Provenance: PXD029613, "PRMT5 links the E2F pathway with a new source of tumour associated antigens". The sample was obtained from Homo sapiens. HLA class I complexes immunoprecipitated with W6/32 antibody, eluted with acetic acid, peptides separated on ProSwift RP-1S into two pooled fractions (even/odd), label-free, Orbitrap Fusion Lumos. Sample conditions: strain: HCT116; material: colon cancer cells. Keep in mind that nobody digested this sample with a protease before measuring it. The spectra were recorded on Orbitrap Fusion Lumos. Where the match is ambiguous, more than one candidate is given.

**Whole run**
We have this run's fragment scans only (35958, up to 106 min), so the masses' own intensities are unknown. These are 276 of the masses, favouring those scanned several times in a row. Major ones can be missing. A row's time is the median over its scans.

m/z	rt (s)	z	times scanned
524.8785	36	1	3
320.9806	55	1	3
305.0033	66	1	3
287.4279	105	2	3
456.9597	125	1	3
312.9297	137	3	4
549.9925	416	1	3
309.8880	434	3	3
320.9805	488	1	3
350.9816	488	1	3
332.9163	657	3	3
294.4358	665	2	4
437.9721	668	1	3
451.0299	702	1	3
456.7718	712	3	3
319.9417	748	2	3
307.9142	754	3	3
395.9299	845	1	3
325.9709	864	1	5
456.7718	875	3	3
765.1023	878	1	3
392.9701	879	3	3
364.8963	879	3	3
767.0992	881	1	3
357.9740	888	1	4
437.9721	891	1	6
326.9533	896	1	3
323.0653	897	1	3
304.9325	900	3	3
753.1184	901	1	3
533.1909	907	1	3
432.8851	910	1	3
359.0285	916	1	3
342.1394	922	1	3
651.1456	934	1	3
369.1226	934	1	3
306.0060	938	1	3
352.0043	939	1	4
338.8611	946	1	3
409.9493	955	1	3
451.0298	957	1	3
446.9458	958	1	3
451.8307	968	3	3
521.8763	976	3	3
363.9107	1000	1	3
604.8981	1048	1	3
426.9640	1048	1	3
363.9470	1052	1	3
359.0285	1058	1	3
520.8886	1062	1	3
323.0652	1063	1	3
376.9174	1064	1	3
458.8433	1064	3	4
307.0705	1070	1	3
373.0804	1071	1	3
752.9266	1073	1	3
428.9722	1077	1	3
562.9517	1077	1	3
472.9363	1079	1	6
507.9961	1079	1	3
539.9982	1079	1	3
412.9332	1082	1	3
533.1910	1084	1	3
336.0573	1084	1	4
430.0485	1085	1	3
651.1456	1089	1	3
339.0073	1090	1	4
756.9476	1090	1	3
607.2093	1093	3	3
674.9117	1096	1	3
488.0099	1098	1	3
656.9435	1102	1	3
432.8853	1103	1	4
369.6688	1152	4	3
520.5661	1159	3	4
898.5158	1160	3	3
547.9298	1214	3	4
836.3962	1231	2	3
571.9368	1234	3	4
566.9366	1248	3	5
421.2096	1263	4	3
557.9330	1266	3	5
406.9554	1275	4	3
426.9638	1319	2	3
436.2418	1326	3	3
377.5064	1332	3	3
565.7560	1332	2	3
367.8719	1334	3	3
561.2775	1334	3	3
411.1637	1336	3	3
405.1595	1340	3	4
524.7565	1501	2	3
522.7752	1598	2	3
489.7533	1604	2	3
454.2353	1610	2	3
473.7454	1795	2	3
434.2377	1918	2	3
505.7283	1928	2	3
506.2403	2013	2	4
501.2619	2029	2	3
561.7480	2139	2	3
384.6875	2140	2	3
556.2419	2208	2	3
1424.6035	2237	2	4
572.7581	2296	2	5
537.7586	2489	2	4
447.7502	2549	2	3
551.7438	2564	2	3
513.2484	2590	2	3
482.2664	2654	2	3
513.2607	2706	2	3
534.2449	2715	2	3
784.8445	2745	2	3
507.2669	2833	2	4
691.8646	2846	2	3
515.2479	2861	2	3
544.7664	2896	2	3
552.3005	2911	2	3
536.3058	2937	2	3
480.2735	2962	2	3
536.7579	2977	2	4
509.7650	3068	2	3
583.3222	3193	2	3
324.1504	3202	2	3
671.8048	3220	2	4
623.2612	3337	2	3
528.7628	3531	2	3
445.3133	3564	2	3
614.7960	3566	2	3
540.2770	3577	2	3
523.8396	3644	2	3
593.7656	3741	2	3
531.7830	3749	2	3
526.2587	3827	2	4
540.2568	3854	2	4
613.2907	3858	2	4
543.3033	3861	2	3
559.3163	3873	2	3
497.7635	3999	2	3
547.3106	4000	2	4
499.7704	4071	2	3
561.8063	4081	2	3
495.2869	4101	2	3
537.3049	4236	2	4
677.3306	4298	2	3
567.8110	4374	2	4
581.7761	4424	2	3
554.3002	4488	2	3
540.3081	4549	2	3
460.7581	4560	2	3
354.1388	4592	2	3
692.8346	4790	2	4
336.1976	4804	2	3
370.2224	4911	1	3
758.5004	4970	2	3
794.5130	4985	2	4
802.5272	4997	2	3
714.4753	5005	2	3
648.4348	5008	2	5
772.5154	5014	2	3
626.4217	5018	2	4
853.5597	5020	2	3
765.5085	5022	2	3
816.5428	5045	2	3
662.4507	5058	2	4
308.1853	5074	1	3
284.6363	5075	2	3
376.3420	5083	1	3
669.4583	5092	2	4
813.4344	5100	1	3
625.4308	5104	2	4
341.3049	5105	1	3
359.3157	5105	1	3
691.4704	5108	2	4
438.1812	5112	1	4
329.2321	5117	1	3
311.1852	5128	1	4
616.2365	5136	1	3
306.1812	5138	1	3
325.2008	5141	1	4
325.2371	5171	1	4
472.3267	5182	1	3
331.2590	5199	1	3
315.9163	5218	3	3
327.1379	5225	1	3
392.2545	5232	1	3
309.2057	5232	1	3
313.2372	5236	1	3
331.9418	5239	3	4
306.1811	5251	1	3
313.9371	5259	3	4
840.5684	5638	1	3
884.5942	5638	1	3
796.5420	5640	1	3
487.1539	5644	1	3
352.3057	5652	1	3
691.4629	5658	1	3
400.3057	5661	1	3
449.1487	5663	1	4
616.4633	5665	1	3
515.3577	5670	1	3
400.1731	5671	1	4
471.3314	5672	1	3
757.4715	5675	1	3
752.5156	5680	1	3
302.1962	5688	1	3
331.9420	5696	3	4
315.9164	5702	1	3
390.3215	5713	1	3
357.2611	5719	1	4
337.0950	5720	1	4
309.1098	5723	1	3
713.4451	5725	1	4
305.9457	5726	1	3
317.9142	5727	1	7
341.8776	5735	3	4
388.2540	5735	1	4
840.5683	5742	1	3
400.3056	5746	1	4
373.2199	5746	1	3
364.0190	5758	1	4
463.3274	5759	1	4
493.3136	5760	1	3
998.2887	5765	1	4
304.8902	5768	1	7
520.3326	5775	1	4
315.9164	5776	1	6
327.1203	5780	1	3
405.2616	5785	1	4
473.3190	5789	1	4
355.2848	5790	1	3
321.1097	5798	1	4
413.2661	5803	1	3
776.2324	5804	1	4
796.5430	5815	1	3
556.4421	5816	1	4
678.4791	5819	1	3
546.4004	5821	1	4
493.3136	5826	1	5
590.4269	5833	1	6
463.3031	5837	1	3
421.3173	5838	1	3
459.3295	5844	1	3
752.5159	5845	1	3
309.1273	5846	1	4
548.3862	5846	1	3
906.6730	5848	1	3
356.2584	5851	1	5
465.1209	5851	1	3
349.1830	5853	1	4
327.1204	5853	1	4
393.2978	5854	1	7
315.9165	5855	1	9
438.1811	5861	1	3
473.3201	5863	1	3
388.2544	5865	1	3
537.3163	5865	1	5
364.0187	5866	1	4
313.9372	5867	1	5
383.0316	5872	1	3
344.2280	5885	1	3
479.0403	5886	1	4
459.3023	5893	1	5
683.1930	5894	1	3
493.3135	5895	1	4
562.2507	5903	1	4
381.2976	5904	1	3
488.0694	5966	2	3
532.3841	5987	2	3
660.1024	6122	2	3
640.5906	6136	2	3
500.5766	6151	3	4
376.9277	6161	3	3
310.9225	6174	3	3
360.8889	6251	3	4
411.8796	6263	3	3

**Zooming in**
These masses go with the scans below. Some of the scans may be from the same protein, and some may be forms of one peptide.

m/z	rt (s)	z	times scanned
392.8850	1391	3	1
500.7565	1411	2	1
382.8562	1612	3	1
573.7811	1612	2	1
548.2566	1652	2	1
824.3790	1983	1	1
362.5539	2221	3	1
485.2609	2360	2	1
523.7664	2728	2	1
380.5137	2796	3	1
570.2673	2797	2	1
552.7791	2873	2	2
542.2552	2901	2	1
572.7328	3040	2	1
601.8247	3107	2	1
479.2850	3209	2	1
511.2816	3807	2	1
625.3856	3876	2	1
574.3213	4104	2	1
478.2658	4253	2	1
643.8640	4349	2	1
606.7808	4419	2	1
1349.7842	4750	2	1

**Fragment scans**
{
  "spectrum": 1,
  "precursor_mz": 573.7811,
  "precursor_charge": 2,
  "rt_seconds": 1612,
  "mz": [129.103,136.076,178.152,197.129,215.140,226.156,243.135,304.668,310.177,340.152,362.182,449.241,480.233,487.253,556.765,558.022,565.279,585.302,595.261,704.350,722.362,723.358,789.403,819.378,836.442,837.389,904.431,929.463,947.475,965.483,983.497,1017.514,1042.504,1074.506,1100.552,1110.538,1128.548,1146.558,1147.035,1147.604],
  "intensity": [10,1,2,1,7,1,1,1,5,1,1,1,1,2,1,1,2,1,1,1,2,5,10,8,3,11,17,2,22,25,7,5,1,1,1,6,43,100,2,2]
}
Peptide matches:
1. ELDARHDKY, 0.99
Protein: Translin-associated protein X (TSNAX, Q99598)
Fragment assignments:
mz,ion
136.08,Y immonium
215.14,a2
243.14,b2
310.18,y2
340.15,b3-H2O
480.23,internal DARH
585.30,b5
704.35,b6-H2O
722.36,b6
789.40,y6
819.38,b7-H2O
837.39,b7
904.43,y7
947.48,b8-H2O
965.48,b8
1017.51,y8
1146.56,p

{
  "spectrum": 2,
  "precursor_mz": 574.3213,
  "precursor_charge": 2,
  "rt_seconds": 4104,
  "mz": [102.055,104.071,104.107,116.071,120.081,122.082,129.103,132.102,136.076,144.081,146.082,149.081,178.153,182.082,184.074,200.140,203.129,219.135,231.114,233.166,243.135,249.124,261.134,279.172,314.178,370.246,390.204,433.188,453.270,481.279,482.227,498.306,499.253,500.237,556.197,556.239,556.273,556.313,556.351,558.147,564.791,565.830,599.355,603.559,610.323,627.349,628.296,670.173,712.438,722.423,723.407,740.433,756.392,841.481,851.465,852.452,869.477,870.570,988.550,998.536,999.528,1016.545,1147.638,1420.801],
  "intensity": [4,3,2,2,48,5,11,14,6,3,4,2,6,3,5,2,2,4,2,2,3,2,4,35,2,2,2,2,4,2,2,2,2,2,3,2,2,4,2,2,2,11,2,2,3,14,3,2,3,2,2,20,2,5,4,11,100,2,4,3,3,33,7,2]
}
Peptide matches:
1. KLQQELEFL, 0.99
Protein: 26S proteasome regulatory subunit 6B (PSMC4, P43686)
Fragment assignments:
mz,ion
102.06,E immonium
120.08,F immonium
132.10,y1
243.14,internal EL
279.17,y2
314.18,b5++
370.25,b3
390.20,y3-H2O
481.28,b4-NH3
498.31,b4
499.25,internal LQQE
500.24,internal QELE
599.36,a5
610.32,b5-NH3
627.35,b5
712.44,a6
722.42,b6-H2O
723.41,b6-NH3
740.43,b6
841.48,a7
851.47,b7-H2O
852.45,b7-NH3
869.48,b7
988.55,a8
998.54,b8-H2O
999.53,b8-NH3
1016.55,b8
1147.64,p

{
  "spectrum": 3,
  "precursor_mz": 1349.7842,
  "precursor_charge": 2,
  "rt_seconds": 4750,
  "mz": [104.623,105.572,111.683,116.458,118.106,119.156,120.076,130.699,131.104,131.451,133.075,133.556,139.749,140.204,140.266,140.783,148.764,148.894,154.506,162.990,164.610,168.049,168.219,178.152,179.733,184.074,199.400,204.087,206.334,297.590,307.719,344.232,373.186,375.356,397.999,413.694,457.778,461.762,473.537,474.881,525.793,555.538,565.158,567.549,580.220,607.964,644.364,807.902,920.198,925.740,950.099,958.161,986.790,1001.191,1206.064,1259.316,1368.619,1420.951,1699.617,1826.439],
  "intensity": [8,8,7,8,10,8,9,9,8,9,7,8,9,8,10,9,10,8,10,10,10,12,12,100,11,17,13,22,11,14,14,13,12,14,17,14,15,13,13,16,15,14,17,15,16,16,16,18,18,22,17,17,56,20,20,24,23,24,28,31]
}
Peptide matches: no confident match

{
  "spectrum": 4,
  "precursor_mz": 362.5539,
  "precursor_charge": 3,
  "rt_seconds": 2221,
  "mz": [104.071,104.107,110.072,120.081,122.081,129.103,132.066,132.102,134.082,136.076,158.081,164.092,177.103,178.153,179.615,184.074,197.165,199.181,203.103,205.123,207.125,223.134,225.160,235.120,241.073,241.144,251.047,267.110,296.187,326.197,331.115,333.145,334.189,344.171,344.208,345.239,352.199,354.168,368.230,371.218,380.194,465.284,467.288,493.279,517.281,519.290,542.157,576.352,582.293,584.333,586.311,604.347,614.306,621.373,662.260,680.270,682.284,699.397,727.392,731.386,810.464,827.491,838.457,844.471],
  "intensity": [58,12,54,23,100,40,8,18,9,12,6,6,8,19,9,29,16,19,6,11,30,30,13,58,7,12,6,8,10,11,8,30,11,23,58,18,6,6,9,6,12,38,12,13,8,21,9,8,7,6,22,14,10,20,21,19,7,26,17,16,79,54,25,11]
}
Peptide matches:
1. KLIEHPHVL, 0.99
Protein: Serine/threonine-protein kinase BRSK1 (BRSK1, Q8TDC3) (or a close relative)
Fragment assignments:
mz,ion
110.07,H immonium
132.10,y1
225.16,b2-NH3
368.23,y3
465.28,y4
467.29,b4-NH3
604.35,b5-NH3
621.37,b5
731.39,y6
838.46,b7-NH3
844.47,y7

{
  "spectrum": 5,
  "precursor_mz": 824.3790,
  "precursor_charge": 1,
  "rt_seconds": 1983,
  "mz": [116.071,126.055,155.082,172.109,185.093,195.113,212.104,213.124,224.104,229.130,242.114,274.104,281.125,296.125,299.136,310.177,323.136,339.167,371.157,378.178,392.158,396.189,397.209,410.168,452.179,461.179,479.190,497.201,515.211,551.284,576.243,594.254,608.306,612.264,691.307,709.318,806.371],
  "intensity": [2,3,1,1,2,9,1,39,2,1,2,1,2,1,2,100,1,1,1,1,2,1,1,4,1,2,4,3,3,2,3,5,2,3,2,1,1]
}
Peptide matches:
1. SEGPGSPPP, 0.99
Protein: Inactive tyrosine-protein kinase 7 (PTK7, Q13308)
Fragment assignments:
mz,ion
116.07,y1
155.08,internal GP
185.09,internal SP
195.11,y2-H2O
212.10,internal GPG
213.12,y2
224.10,internal PGS-H2O
242.11,internal PGS
274.10,b3
299.14,internal GPGS
310.18,y3
339.17,internal PGSP
371.16,b4
397.21,y4
410.17,b5-H2O
497.20,b6-H2O
515.21,b6
551.28,y6
594.25,b7-H2O
608.31,y7
612.26,b7
691.31,b8-H2O
709.32,b8
806.37,p-H2O

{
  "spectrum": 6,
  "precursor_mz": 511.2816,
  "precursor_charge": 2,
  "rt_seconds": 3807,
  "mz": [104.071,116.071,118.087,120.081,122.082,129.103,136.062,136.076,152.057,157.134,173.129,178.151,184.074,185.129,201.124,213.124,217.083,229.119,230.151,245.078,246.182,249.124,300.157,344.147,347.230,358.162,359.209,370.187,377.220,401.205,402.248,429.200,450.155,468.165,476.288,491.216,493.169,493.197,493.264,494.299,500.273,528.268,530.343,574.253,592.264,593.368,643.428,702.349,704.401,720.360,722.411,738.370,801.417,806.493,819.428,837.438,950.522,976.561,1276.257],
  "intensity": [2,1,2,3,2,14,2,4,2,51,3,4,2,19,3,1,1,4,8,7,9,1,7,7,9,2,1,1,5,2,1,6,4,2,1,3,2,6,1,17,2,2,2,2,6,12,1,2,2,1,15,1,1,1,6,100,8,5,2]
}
Peptide matches:
1. ALDEVFTKV, 0.99
Protein: Neudesin (NENF, Q9UMX5)
Fragment assignments:
mz,ion
118.09,y1
120.08,F immonium
157.13,a2
185.13,b2
201.12,internal LD-CO
217.08,internal DE-CO
229.12,internal LD
230.15,internal TK
245.08,internal DE
246.18,y2
249.12,internal FT
300.16,b3
344.15,internal DEV
347.23,y3
358.16,internal LDE
359.21,internal FTK-H2O
377.22,internal FTK
401.21,a4
429.20,b4
476.29,y4-H2O
491.22,internal DEVF
494.30,y4
500.27,a5
528.27,b5
593.37,y5
704.40,y6-H2O
722.41,y6
819.43,y7-H2O
837.44,y7
950.52,y8

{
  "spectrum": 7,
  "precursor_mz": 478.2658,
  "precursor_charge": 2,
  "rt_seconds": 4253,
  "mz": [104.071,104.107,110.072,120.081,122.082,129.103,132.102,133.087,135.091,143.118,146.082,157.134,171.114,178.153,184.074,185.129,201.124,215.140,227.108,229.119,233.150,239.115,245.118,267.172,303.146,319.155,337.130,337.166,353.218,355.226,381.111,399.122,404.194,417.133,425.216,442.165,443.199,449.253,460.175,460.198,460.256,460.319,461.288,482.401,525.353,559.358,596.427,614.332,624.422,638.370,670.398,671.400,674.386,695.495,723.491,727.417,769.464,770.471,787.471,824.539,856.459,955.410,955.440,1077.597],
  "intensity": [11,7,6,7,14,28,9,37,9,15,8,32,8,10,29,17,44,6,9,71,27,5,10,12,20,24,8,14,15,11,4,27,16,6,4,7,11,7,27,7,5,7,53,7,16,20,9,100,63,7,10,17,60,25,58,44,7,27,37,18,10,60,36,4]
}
Peptide matches:
1. VELPLTHF, 0.99
Protein: 26S proteasome regulatory subunit 6B (PSMC4, P43686)
Fragment assignments:
mz,ion
110.07,H immonium
120.08,F immonium
201.12,a2
229.12,b2
303.15,y2
404.19,y3
449.25,internal PLTH
614.33,y5
727.42,y6
856.46,y7

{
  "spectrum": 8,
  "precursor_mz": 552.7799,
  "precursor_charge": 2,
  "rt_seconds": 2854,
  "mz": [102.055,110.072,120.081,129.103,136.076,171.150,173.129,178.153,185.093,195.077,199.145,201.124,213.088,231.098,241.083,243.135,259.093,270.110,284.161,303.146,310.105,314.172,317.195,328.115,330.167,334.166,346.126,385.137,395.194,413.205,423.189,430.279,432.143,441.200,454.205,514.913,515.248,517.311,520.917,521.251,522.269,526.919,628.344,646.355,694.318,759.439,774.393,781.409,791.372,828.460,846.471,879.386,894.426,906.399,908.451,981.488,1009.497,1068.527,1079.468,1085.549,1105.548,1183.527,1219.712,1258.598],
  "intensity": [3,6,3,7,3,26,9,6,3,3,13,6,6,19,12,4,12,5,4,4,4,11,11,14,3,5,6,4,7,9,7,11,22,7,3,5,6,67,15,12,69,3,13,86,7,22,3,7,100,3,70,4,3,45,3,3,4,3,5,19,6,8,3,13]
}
Peptide matches:
1. EESLESIRAA, 0.99
Protein: Claspin (CLSPN, Q9HAW4)
Fragment assignments:
mz,ion
102.06,a1
231.10,a2
241.08,b2-H2O
259.09,b2
317.20,y3
328.12,b3-H2O
330.17,internal ESL
346.13,b3
430.28,y4
441.20,b4-H2O
517.31,y5
628.34,y6-H2O
646.36,y6
759.44,y7
828.46,y8-H2O
846.47,y8

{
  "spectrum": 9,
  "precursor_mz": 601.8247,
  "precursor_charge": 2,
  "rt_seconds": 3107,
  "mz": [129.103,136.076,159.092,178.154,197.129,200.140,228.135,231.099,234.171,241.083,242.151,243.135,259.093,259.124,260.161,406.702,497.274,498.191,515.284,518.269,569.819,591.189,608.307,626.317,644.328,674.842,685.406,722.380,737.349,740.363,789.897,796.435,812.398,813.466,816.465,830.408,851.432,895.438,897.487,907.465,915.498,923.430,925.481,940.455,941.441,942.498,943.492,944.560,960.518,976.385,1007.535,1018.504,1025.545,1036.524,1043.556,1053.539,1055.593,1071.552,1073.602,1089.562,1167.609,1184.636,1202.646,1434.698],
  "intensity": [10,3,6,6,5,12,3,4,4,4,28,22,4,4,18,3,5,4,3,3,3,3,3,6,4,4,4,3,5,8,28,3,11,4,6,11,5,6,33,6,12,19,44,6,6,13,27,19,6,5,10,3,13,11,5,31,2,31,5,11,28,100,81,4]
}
Peptide matches:
1. EEKKEWIQI, 0.99
Protein: FYVE, RhoGEF and PH domain-containing protein 3 (FGD3, Q5JSP0)
Fragment assignments:
mz,ion
159.09,W immonium
231.10,a2
241.08,b2-H2O
242.15,y2-H2O
243.14,y2-NH3
259.09,b2
260.16,y2
406.70,b6-H2O++
497.27,b4-H2O
515.28,b4
626.32,b5-H2O
644.33,b5
812.40,b6-H2O
816.47,y6
830.41,b6
915.50,a7
925.48,b7-H2O
943.49,b7
944.56,y7
1043.56,a8
1053.54,b8-H2O
1055.59,y8-H2O
1071.55,b8
1073.60,y8
1202.65,p

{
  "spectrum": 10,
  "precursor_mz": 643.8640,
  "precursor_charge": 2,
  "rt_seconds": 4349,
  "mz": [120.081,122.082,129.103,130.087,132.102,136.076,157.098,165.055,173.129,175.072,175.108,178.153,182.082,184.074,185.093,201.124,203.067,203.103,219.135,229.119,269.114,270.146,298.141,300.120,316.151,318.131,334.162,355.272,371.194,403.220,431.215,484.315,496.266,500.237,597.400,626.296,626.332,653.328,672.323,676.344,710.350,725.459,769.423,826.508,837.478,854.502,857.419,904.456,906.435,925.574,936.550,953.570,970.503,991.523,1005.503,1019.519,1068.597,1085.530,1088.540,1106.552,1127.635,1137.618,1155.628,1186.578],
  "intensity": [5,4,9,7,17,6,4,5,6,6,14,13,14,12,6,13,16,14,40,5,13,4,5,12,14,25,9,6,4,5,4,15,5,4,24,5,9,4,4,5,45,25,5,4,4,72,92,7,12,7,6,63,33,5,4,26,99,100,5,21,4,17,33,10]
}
Peptide matches:
1. KLLELQEVDSL, 0.99
Protein: Integrin beta-4 (ITGB4, P16144)
Fragment assignments:
mz,ion
132.10,y1
175.07,internal DS-CO
201.12,y2-H2O
203.07,internal DS
219.14,y2
229.12,internal EV
316.15,y3-H2O
334.16,y3
355.27,b3
371.19,internal ELQ
484.32,b4
500.24,internal ELQE
597.40,b5
672.32,y6-H2O
725.46,b6
826.51,a7
837.48,b7-NH3
854.50,b7
925.57,a8
936.55,b8-NH3
953.57,b8
1068.60,b9
1127.64,a10
1137.62,b10-H2O
1155.63,b10
Probable second peptide in the scan: TTDLFGRDLSY, charge 2, m/z 644.31; its peaks: y1 182.08, b2 203.10, y2 269.11, b3 318.13, b4 431.22, y5 653.33, y6 710.35, y7 857.42, b8 906.44, y8 970.50, b9 1019.52, y9 1085.53, b10 1106.55, y10 1186.58

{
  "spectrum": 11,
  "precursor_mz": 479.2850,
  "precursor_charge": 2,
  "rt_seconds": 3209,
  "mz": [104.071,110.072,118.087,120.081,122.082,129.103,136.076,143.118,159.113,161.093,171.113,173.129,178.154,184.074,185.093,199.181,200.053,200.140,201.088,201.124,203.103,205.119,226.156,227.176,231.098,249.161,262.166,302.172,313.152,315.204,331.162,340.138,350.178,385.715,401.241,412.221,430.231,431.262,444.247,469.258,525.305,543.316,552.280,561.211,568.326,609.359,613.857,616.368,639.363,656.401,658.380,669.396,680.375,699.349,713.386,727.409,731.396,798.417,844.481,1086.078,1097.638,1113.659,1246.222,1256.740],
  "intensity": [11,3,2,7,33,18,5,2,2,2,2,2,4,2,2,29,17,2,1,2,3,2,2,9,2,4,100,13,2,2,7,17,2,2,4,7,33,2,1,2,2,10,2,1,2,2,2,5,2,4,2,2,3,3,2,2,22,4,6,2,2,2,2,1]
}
Peptide matches:
1. LLDSKVPSV, 0.99
Protein: Integrin beta-4 (ITGB4, P16144)
Fragment assignments:
mz,ion
118.09,y1
199.18,a2
205.12,y2
227.18,b2
302.17,y3
313.15,internal DSK-H2O
315.20,internal SKV
331.16,internal DSK
401.24,y4
430.23,internal DSKV
444.25,internal LDSK
616.37,y6
656.40,b6
713.39,y7-H2O
731.40,y7
844.48,y8

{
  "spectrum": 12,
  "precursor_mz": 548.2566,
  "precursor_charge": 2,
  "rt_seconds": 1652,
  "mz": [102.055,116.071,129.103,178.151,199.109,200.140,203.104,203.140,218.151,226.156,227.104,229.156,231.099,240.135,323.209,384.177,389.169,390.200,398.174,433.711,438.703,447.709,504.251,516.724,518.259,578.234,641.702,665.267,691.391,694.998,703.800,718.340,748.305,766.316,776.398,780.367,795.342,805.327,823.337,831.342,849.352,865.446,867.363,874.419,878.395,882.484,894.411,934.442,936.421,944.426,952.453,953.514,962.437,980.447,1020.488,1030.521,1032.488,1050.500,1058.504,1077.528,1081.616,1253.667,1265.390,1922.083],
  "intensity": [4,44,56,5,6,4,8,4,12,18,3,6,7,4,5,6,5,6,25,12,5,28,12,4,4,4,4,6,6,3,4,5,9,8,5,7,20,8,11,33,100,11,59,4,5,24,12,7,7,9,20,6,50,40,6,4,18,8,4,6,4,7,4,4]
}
Peptide matches:
1. SEHSHSTTLP, 0.99
Protein: Integrin beta-4 (ITGB4, P16144)
Fragment assignments:
mz,ion
102.06,E immonium
116.07,y1
229.16,y2
578.23,b5
665.27,b6
748.31,b7-H2O
766.32,b7
849.35,b8-H2O
867.36,b8
952.45,a9
962.44,b9-H2O
980.45,b9

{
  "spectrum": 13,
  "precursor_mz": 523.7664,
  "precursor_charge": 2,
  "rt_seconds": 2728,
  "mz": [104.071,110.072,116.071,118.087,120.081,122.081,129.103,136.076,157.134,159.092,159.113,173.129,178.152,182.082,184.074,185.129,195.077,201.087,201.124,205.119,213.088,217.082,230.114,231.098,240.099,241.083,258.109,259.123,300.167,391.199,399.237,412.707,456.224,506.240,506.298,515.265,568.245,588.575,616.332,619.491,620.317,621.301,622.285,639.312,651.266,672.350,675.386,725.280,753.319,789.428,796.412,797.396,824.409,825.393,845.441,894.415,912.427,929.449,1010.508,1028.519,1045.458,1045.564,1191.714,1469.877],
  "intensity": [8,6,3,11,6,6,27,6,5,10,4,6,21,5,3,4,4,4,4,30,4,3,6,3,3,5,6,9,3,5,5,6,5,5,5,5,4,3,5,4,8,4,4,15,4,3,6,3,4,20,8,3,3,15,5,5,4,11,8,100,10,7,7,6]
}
Peptide matches:
1. QENGKVWSV, 0.99
Protein: Cell adhesion molecule 4 (CADM4, Q8NFZ8)
Fragment assignments:
mz,ion
118.09,y1
159.09,W immonium
205.12,y2
230.11,a2
240.10,b2-H2O
241.08,b2-NH3
258.11,b2
300.17,internal NGK
391.20,y3
399.24,internal NGKV
412.71,b7-H2O++
456.22,b8-H2O++
639.31,b6-NH3
675.39,y6
789.43,y7
824.41,b7-H2O
825.39,b7-NH3
912.43,b8-NH3
929.45,b8

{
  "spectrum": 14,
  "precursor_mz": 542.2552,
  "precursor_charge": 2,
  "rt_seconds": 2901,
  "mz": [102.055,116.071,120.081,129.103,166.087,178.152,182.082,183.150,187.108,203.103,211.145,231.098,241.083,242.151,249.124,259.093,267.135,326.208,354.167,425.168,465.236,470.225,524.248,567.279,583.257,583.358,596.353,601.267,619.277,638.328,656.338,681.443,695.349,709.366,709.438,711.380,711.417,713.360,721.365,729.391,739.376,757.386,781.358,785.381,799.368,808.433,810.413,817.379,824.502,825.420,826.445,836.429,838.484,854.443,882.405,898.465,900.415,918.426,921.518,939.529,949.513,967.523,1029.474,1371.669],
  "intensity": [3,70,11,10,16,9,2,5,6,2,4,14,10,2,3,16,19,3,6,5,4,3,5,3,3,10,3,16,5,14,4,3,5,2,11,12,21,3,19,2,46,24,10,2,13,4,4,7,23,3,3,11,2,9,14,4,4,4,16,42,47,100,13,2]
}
Peptide matches:
1. EEKTMPTTF, 0.99
Protein: Asparagine synthetase domain-containing protein 1 (ASNSD1, Q9NWL6)
Fragment assignments:
mz,ion
102.06,a1
120.08,F immonium
166.09,y1
231.10,a2
241.08,b2-H2O
249.12,y2-H2O
259.09,b2
267.14,y2
465.24,y4
470.23,b4-H2O
601.27,b5-H2O
619.28,b5
799.37,b7-H2O
817.38,b7
825.42,y7
900.42,b8-H2O
918.43,b8

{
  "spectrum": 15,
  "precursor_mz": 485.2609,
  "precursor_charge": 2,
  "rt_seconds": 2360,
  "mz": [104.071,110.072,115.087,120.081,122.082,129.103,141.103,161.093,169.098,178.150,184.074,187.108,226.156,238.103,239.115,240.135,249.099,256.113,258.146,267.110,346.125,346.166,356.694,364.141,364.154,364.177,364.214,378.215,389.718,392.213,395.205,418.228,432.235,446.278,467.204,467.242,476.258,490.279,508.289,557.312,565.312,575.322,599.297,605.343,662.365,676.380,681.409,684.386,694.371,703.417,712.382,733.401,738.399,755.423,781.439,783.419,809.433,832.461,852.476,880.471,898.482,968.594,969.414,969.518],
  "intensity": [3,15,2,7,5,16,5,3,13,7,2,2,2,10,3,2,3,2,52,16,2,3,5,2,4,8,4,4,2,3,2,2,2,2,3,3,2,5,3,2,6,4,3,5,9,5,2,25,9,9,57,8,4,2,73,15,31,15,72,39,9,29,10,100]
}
Peptide matches:
1. HEKIGFPAA, 0.99
Protein: Kelch domain-containing protein 10 (KLHDC10, Q6PID8)
Fragment assignments:
mz,ion
110.07,H immonium
120.08,F immonium
161.09,y2
239.12,a2
240.14,y3-H2O
249.10,b2-H2O
258.15,y3
267.11,b2
356.69,b6++
395.21,b3
446.28,internal KIGF
476.26,p-H2O++
490.28,b4-H2O
508.29,b4
565.31,b5
575.32,y6
684.39,a6
694.37,b6-H2O
703.42,y7
712.38,b6
781.44,a7
809.43,b7
832.46,y8
852.48,a8
880.47,b8
969.52,p

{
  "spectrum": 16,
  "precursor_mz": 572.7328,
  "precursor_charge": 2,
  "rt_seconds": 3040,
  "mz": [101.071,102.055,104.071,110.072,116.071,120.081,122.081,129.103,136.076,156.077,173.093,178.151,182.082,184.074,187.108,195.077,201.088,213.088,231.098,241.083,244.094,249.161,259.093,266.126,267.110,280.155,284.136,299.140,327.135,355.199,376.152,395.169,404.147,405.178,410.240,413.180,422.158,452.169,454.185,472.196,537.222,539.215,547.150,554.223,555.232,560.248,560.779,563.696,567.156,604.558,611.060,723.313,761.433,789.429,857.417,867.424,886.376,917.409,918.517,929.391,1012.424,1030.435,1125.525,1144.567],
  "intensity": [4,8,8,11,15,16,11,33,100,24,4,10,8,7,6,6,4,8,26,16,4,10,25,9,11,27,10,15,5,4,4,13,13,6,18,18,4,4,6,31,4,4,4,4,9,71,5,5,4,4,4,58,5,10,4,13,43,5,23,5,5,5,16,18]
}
Peptide matches:
1. EEYYFEQH, 0.99
Protein: Protein FAN (NSMAF, Q92636)
Fragment assignments:
mz,ion
101.07,Q immonium
102.06,a1
110.07,H immonium
120.08,F immonium
136.08,Y immonium
156.08,y1
231.10,a2
241.08,b2-H2O
259.09,b2
266.13,y2-H2O
267.11,y2-NH3
284.14,y2
299.14,internal YY-CO
327.14,internal YY
395.17,y3-H2O
404.15,b3-H2O
405.18,internal FEQ
413.18,y3
422.16,b3
560.25,y4
723.31,y5
886.38,y6

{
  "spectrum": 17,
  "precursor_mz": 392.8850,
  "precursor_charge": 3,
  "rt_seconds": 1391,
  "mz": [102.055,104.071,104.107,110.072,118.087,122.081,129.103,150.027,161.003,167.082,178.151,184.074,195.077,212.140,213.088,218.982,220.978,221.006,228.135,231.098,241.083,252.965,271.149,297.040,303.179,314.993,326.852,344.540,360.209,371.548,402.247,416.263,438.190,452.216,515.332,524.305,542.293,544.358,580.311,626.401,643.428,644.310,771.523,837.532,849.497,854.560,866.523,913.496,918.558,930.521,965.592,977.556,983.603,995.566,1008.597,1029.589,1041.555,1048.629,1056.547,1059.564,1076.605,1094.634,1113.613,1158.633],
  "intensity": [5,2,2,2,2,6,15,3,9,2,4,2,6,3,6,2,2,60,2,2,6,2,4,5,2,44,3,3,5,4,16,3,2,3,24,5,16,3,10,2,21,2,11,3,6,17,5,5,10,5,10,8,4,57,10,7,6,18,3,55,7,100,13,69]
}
Peptide matches:
1. EEM(+15.99)KKIRQV, 0.99
Protein: CCR4-NOT transcription complex subunit 7 (CNOT7, Q9UIV1)
Fragment assignments:
mz,ion
102.06,a1
118.09,y1
228.14,y2-H2O
231.10,a2
241.08,b2-H2O
402.25,y3
515.33,y4
524.31,y8++
626.40,y5-NH3
643.43,y5
644.31,b5-H2O
771.52,y6
854.56,y7-CH4SO
913.50,b7-H2O
918.56,y7
983.60,y8-CH4SO
995.57,b8-CH4SO
1029.59,y8-H2O
1041.56,b8-H2O
1059.56,b8

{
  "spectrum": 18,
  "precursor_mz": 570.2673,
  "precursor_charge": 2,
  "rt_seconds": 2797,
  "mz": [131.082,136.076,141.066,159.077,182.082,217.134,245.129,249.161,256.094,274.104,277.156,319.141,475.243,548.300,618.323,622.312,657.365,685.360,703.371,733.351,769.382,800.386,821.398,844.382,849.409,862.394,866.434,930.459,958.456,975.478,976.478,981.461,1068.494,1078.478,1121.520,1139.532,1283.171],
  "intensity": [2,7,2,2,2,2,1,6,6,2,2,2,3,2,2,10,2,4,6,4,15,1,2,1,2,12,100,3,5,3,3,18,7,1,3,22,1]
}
Peptide matches:
1. ASDPFFRHY, 0.99
Protein: GPN-loop GTPase 2 (GPN2, Q9H9Y4)
Fragment assignments:
mz,ion
131.08,a2
136.08,Y immonium
141.07,b2-H2O
159.08,b2
182.08,y1
217.13,internal PF-CO
245.13,internal PF
256.09,b3-H2O
274.10,b3
319.14,y2
475.24,y3
548.30,internal PFFR
622.31,y4
685.36,internal PFFRH
769.38,y5
821.40,b7
849.41,y6-NH3
866.43,y6
930.46,a8
958.46,b8
981.46,y7
1068.49,y8
1139.53,p

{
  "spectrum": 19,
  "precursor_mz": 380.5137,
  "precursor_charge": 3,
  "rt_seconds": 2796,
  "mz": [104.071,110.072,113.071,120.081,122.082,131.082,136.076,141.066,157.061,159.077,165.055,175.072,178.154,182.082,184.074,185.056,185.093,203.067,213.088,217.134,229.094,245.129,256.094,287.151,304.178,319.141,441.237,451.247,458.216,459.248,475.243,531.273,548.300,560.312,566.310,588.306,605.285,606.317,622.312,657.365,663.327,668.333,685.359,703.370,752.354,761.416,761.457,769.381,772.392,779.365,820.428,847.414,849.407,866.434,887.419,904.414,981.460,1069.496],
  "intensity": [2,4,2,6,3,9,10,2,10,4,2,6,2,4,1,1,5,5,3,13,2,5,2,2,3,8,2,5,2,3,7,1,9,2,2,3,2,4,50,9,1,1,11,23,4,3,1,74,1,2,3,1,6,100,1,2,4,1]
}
The same neutral mass as scan 18, at another charge and at about the same time. The peaks in common include scan 18's b2, y1, y2, y3, y4, y5, y6 and y7.
Peptide matches:
1. ASDPFFRHY, 0.99
Protein: GPN-loop GTPase 2 (GPN2, Q9H9Y4)
Fragment assignments:
mz,ion
110.07,H immonium
120.08,F immonium
131.08,a2
136.08,Y immonium
141.07,b2-H2O
159.08,b2
175.07,internal SD-CO
182.08,y1
185.06,internal SD-H2O
185.09,internal DP-CO
203.07,internal SD
213.09,internal DP
217.13,internal PF-CO
245.13,internal PF
256.09,b3-H2O
304.18,internal FR
319.14,y2
441.24,internal FRH
451.25,internal FFR
458.22,y3-NH3
475.24,y3
548.30,internal PFFR
588.31,internal FFRH
605.29,y4-NH3
622.31,y4
685.36,internal PFFRH
752.35,y5-NH3
769.38,y5
849.41,y6-NH3
866.43,y6
981.46,y7

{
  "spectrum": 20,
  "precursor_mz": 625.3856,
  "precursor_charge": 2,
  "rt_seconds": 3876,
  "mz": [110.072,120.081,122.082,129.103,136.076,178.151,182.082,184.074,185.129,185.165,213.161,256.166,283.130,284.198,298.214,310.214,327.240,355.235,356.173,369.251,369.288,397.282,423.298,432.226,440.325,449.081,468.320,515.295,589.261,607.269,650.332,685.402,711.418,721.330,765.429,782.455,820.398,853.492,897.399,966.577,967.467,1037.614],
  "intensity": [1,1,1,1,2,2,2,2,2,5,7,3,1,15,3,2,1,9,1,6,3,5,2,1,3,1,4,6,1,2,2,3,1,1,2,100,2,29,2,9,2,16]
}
Peptide matches:
1. VLALAPGLPTARA, 0.98
Protein: Neudesin (NENF, Q9UMX5)
Fragment assignments:
mz,ion
185.13,internal LA
185.17,a2
213.16,b2
256.17,internal ALA
284.20,b3
298.21,internal LAL
369.25,internal LALA
369.29,a4
397.28,b4
440.33,a5
468.32,b5
515.30,y5
685.40,y7
765.43,y8-NH3
782.46,y8
853.49,y9
966.58,y10
1037.61,y11

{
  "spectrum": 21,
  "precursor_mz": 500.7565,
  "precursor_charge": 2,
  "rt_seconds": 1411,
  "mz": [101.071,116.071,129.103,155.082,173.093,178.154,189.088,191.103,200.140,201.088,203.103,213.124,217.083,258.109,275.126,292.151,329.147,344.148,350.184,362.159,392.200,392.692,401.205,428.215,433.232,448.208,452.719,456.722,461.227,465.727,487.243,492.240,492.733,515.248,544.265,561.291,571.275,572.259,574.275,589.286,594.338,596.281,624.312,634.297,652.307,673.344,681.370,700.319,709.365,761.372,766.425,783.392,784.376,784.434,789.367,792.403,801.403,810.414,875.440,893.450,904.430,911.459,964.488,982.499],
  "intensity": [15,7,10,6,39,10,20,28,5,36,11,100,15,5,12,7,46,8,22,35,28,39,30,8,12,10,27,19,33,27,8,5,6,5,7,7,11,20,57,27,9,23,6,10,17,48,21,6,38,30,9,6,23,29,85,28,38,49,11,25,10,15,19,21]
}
Peptide matches:
1. SEKNHLTTA, 0.99
Protein: Putative Polycomb group protein ASXL2 (ASXL2, Q76L83)
Fragment assignments:
mz,ion
173.09,y2-H2O
189.09,a2
191.10,y2
217.08,b2
292.15,y3
492.24,p-NH3++
596.28,b5
681.37,a6
709.37,b6
766.43,y7-H2O
784.43,y7
792.40,b7-H2O
810.41,b7
893.45,b8-H2O
911.46,b8
Probable second peptide in the scan: AEQVSHHPP, charge 2, m/z 501.24; its peaks: y1 116.07, b2 201.09, y2 213.12, b3 329.15, y3 350.18, b4 428.22, y4 487.24, b5 515.25, y5 574.28, b6 652.31, y6 673.34, b7 789.37, y7 801.40

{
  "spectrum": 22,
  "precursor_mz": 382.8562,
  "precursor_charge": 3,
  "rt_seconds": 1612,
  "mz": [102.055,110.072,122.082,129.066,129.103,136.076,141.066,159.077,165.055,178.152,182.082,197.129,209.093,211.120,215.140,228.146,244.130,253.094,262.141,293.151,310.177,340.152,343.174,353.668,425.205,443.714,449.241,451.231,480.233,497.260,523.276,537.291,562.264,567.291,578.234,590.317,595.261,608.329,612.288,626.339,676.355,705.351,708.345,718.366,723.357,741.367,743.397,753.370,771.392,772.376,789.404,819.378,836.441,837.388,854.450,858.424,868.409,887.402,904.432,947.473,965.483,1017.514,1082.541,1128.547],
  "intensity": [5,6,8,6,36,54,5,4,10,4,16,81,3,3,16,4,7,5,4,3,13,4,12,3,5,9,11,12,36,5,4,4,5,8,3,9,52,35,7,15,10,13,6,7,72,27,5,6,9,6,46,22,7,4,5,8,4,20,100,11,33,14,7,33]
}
The same neutral mass as scan 1, in a different charge state and at about the same time. The peaks in common include that scan's b7, b8, y2, y6, y7 and y8.
Peptide matches:
1. ELDARHDKY, 0.99
Protein: Translin-associated protein X (TSNAX, Q99598)
Fragment assignments:
mz,ion
102.06,a1
110.07,H immonium
136.08,Y immonium
182.08,y1
215.14,a2
228.15,internal AR
244.13,internal DK
253.09,internal HD
293.15,b5++
310.18,y2
340.15,b3-H2O
343.17,internal DAR
425.21,y3
443.71,y7-H2O++
480.23,internal DARH
537.29,internal RHDK
562.26,y4
567.29,b5-H2O
718.37,y5
771.39,y6-H2O
772.38,y6-NH3
789.40,y6
819.38,b7-H2O
837.39,b7
887.40,y7-NH3
904.43,y7
947.47,b8-H2O
965.48,b8
1017.51,y8

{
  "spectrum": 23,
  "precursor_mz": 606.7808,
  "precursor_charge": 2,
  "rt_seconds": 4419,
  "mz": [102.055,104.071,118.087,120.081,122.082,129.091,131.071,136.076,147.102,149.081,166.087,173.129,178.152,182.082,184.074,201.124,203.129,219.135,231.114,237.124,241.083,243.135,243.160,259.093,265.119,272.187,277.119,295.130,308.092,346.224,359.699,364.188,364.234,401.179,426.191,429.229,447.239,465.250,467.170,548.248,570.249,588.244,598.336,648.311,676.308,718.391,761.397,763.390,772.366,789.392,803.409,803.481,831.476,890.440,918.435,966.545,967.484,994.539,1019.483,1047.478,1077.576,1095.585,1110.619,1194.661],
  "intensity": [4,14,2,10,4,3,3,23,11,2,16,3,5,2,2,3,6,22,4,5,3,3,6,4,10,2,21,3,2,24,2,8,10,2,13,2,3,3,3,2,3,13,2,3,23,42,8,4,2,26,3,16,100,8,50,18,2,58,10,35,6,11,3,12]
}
Peptide matches:
1. DERFQLEEF, 0.99
Protein: Cell adhesion molecule 4 (CADM4, Q8NFZ8)
Fragment assignments:
mz,ion
102.06,E immonium
120.08,F immonium
166.09,y1
277.12,y2-H2O
295.13,y2
401.18,b3
548.25,b4
648.31,a5
676.31,b5
761.40,a6
772.37,b6-NH3
789.39,b6
890.44,a7
918.44,b7
1019.48,a8
1047.48,b8

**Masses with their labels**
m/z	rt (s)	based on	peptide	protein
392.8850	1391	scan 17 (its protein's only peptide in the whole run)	EEM(+15.99)KKIRQV	CNOT7 (rests on one peptide)
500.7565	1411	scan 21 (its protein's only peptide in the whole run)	SEKNHLTTA	ASXL2 (rests on one peptide)
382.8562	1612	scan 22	ELDARHDKY	TSNAX
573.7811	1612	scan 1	ELDARHDKY	TSNAX
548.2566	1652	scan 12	SEHSHSTTLP	ITGB4
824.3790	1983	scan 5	SEGPGSPPP	PTK7
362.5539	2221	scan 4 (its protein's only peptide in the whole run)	KLIEHPHVL	BRSK1 (or a close relative) (rests on one peptide)
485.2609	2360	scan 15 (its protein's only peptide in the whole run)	HEKIGFPAA	KLHDC10 (rests on one peptide)
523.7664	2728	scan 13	QENGKVWSV	CADM4
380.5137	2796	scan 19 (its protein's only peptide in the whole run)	ASDPFFRHY	GPN2 (rests on one peptide)
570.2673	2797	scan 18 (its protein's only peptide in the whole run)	ASDPFFRHY	GPN2 (rests on one peptide)
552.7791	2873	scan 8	EESLESIRAA	CLSPN
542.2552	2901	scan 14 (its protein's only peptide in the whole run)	EEKTMPTTF	ASNSD1 (rests on one peptide)
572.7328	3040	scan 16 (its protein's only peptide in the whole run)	EEYYFEQH	NSMAF (rests on one peptide)
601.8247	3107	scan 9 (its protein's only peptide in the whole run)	EEKKEWIQI	FGD3 (rests on one peptide)
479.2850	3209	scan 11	LLDSKVPSV	ITGB4
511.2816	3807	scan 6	ALDEVFTKV	NENF
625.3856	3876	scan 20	VLALAPGLPTARA	NENF
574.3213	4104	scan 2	KLQQELEFL	PSMC4
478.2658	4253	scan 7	VELPLTHF	PSMC4
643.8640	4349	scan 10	KLLELQEVDSL	ITGB4
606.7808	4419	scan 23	DERFQLEEF	CADM4
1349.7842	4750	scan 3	not assigned	-

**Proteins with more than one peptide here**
- Scans 2 and 7: 2 peptides of 26S proteasome regulatory subunit 6B (PSMC4, P43686). These scans cover residues 46-54 and 181-188 of its 418 residues.
- Scans 6 and 20: 2 peptides of Neudesin (NENF, Q9UMX5). These scans cover residues 19-31 and 124-132 of its 172 residues.
- Scans 10, 11 and 12: 3 peptides of Integrin beta-4 (ITGB4, P16144). These scans cover residues 1060-1070, 1173-1181 and 1498-1507 of its 1822 residues.
- Scans 13 and 23: 2 peptides of Cell adhesion molecule 4 (CADM4, Q8NFZ8). These scans cover residues 74-82 and 172-180 of its 388 residues.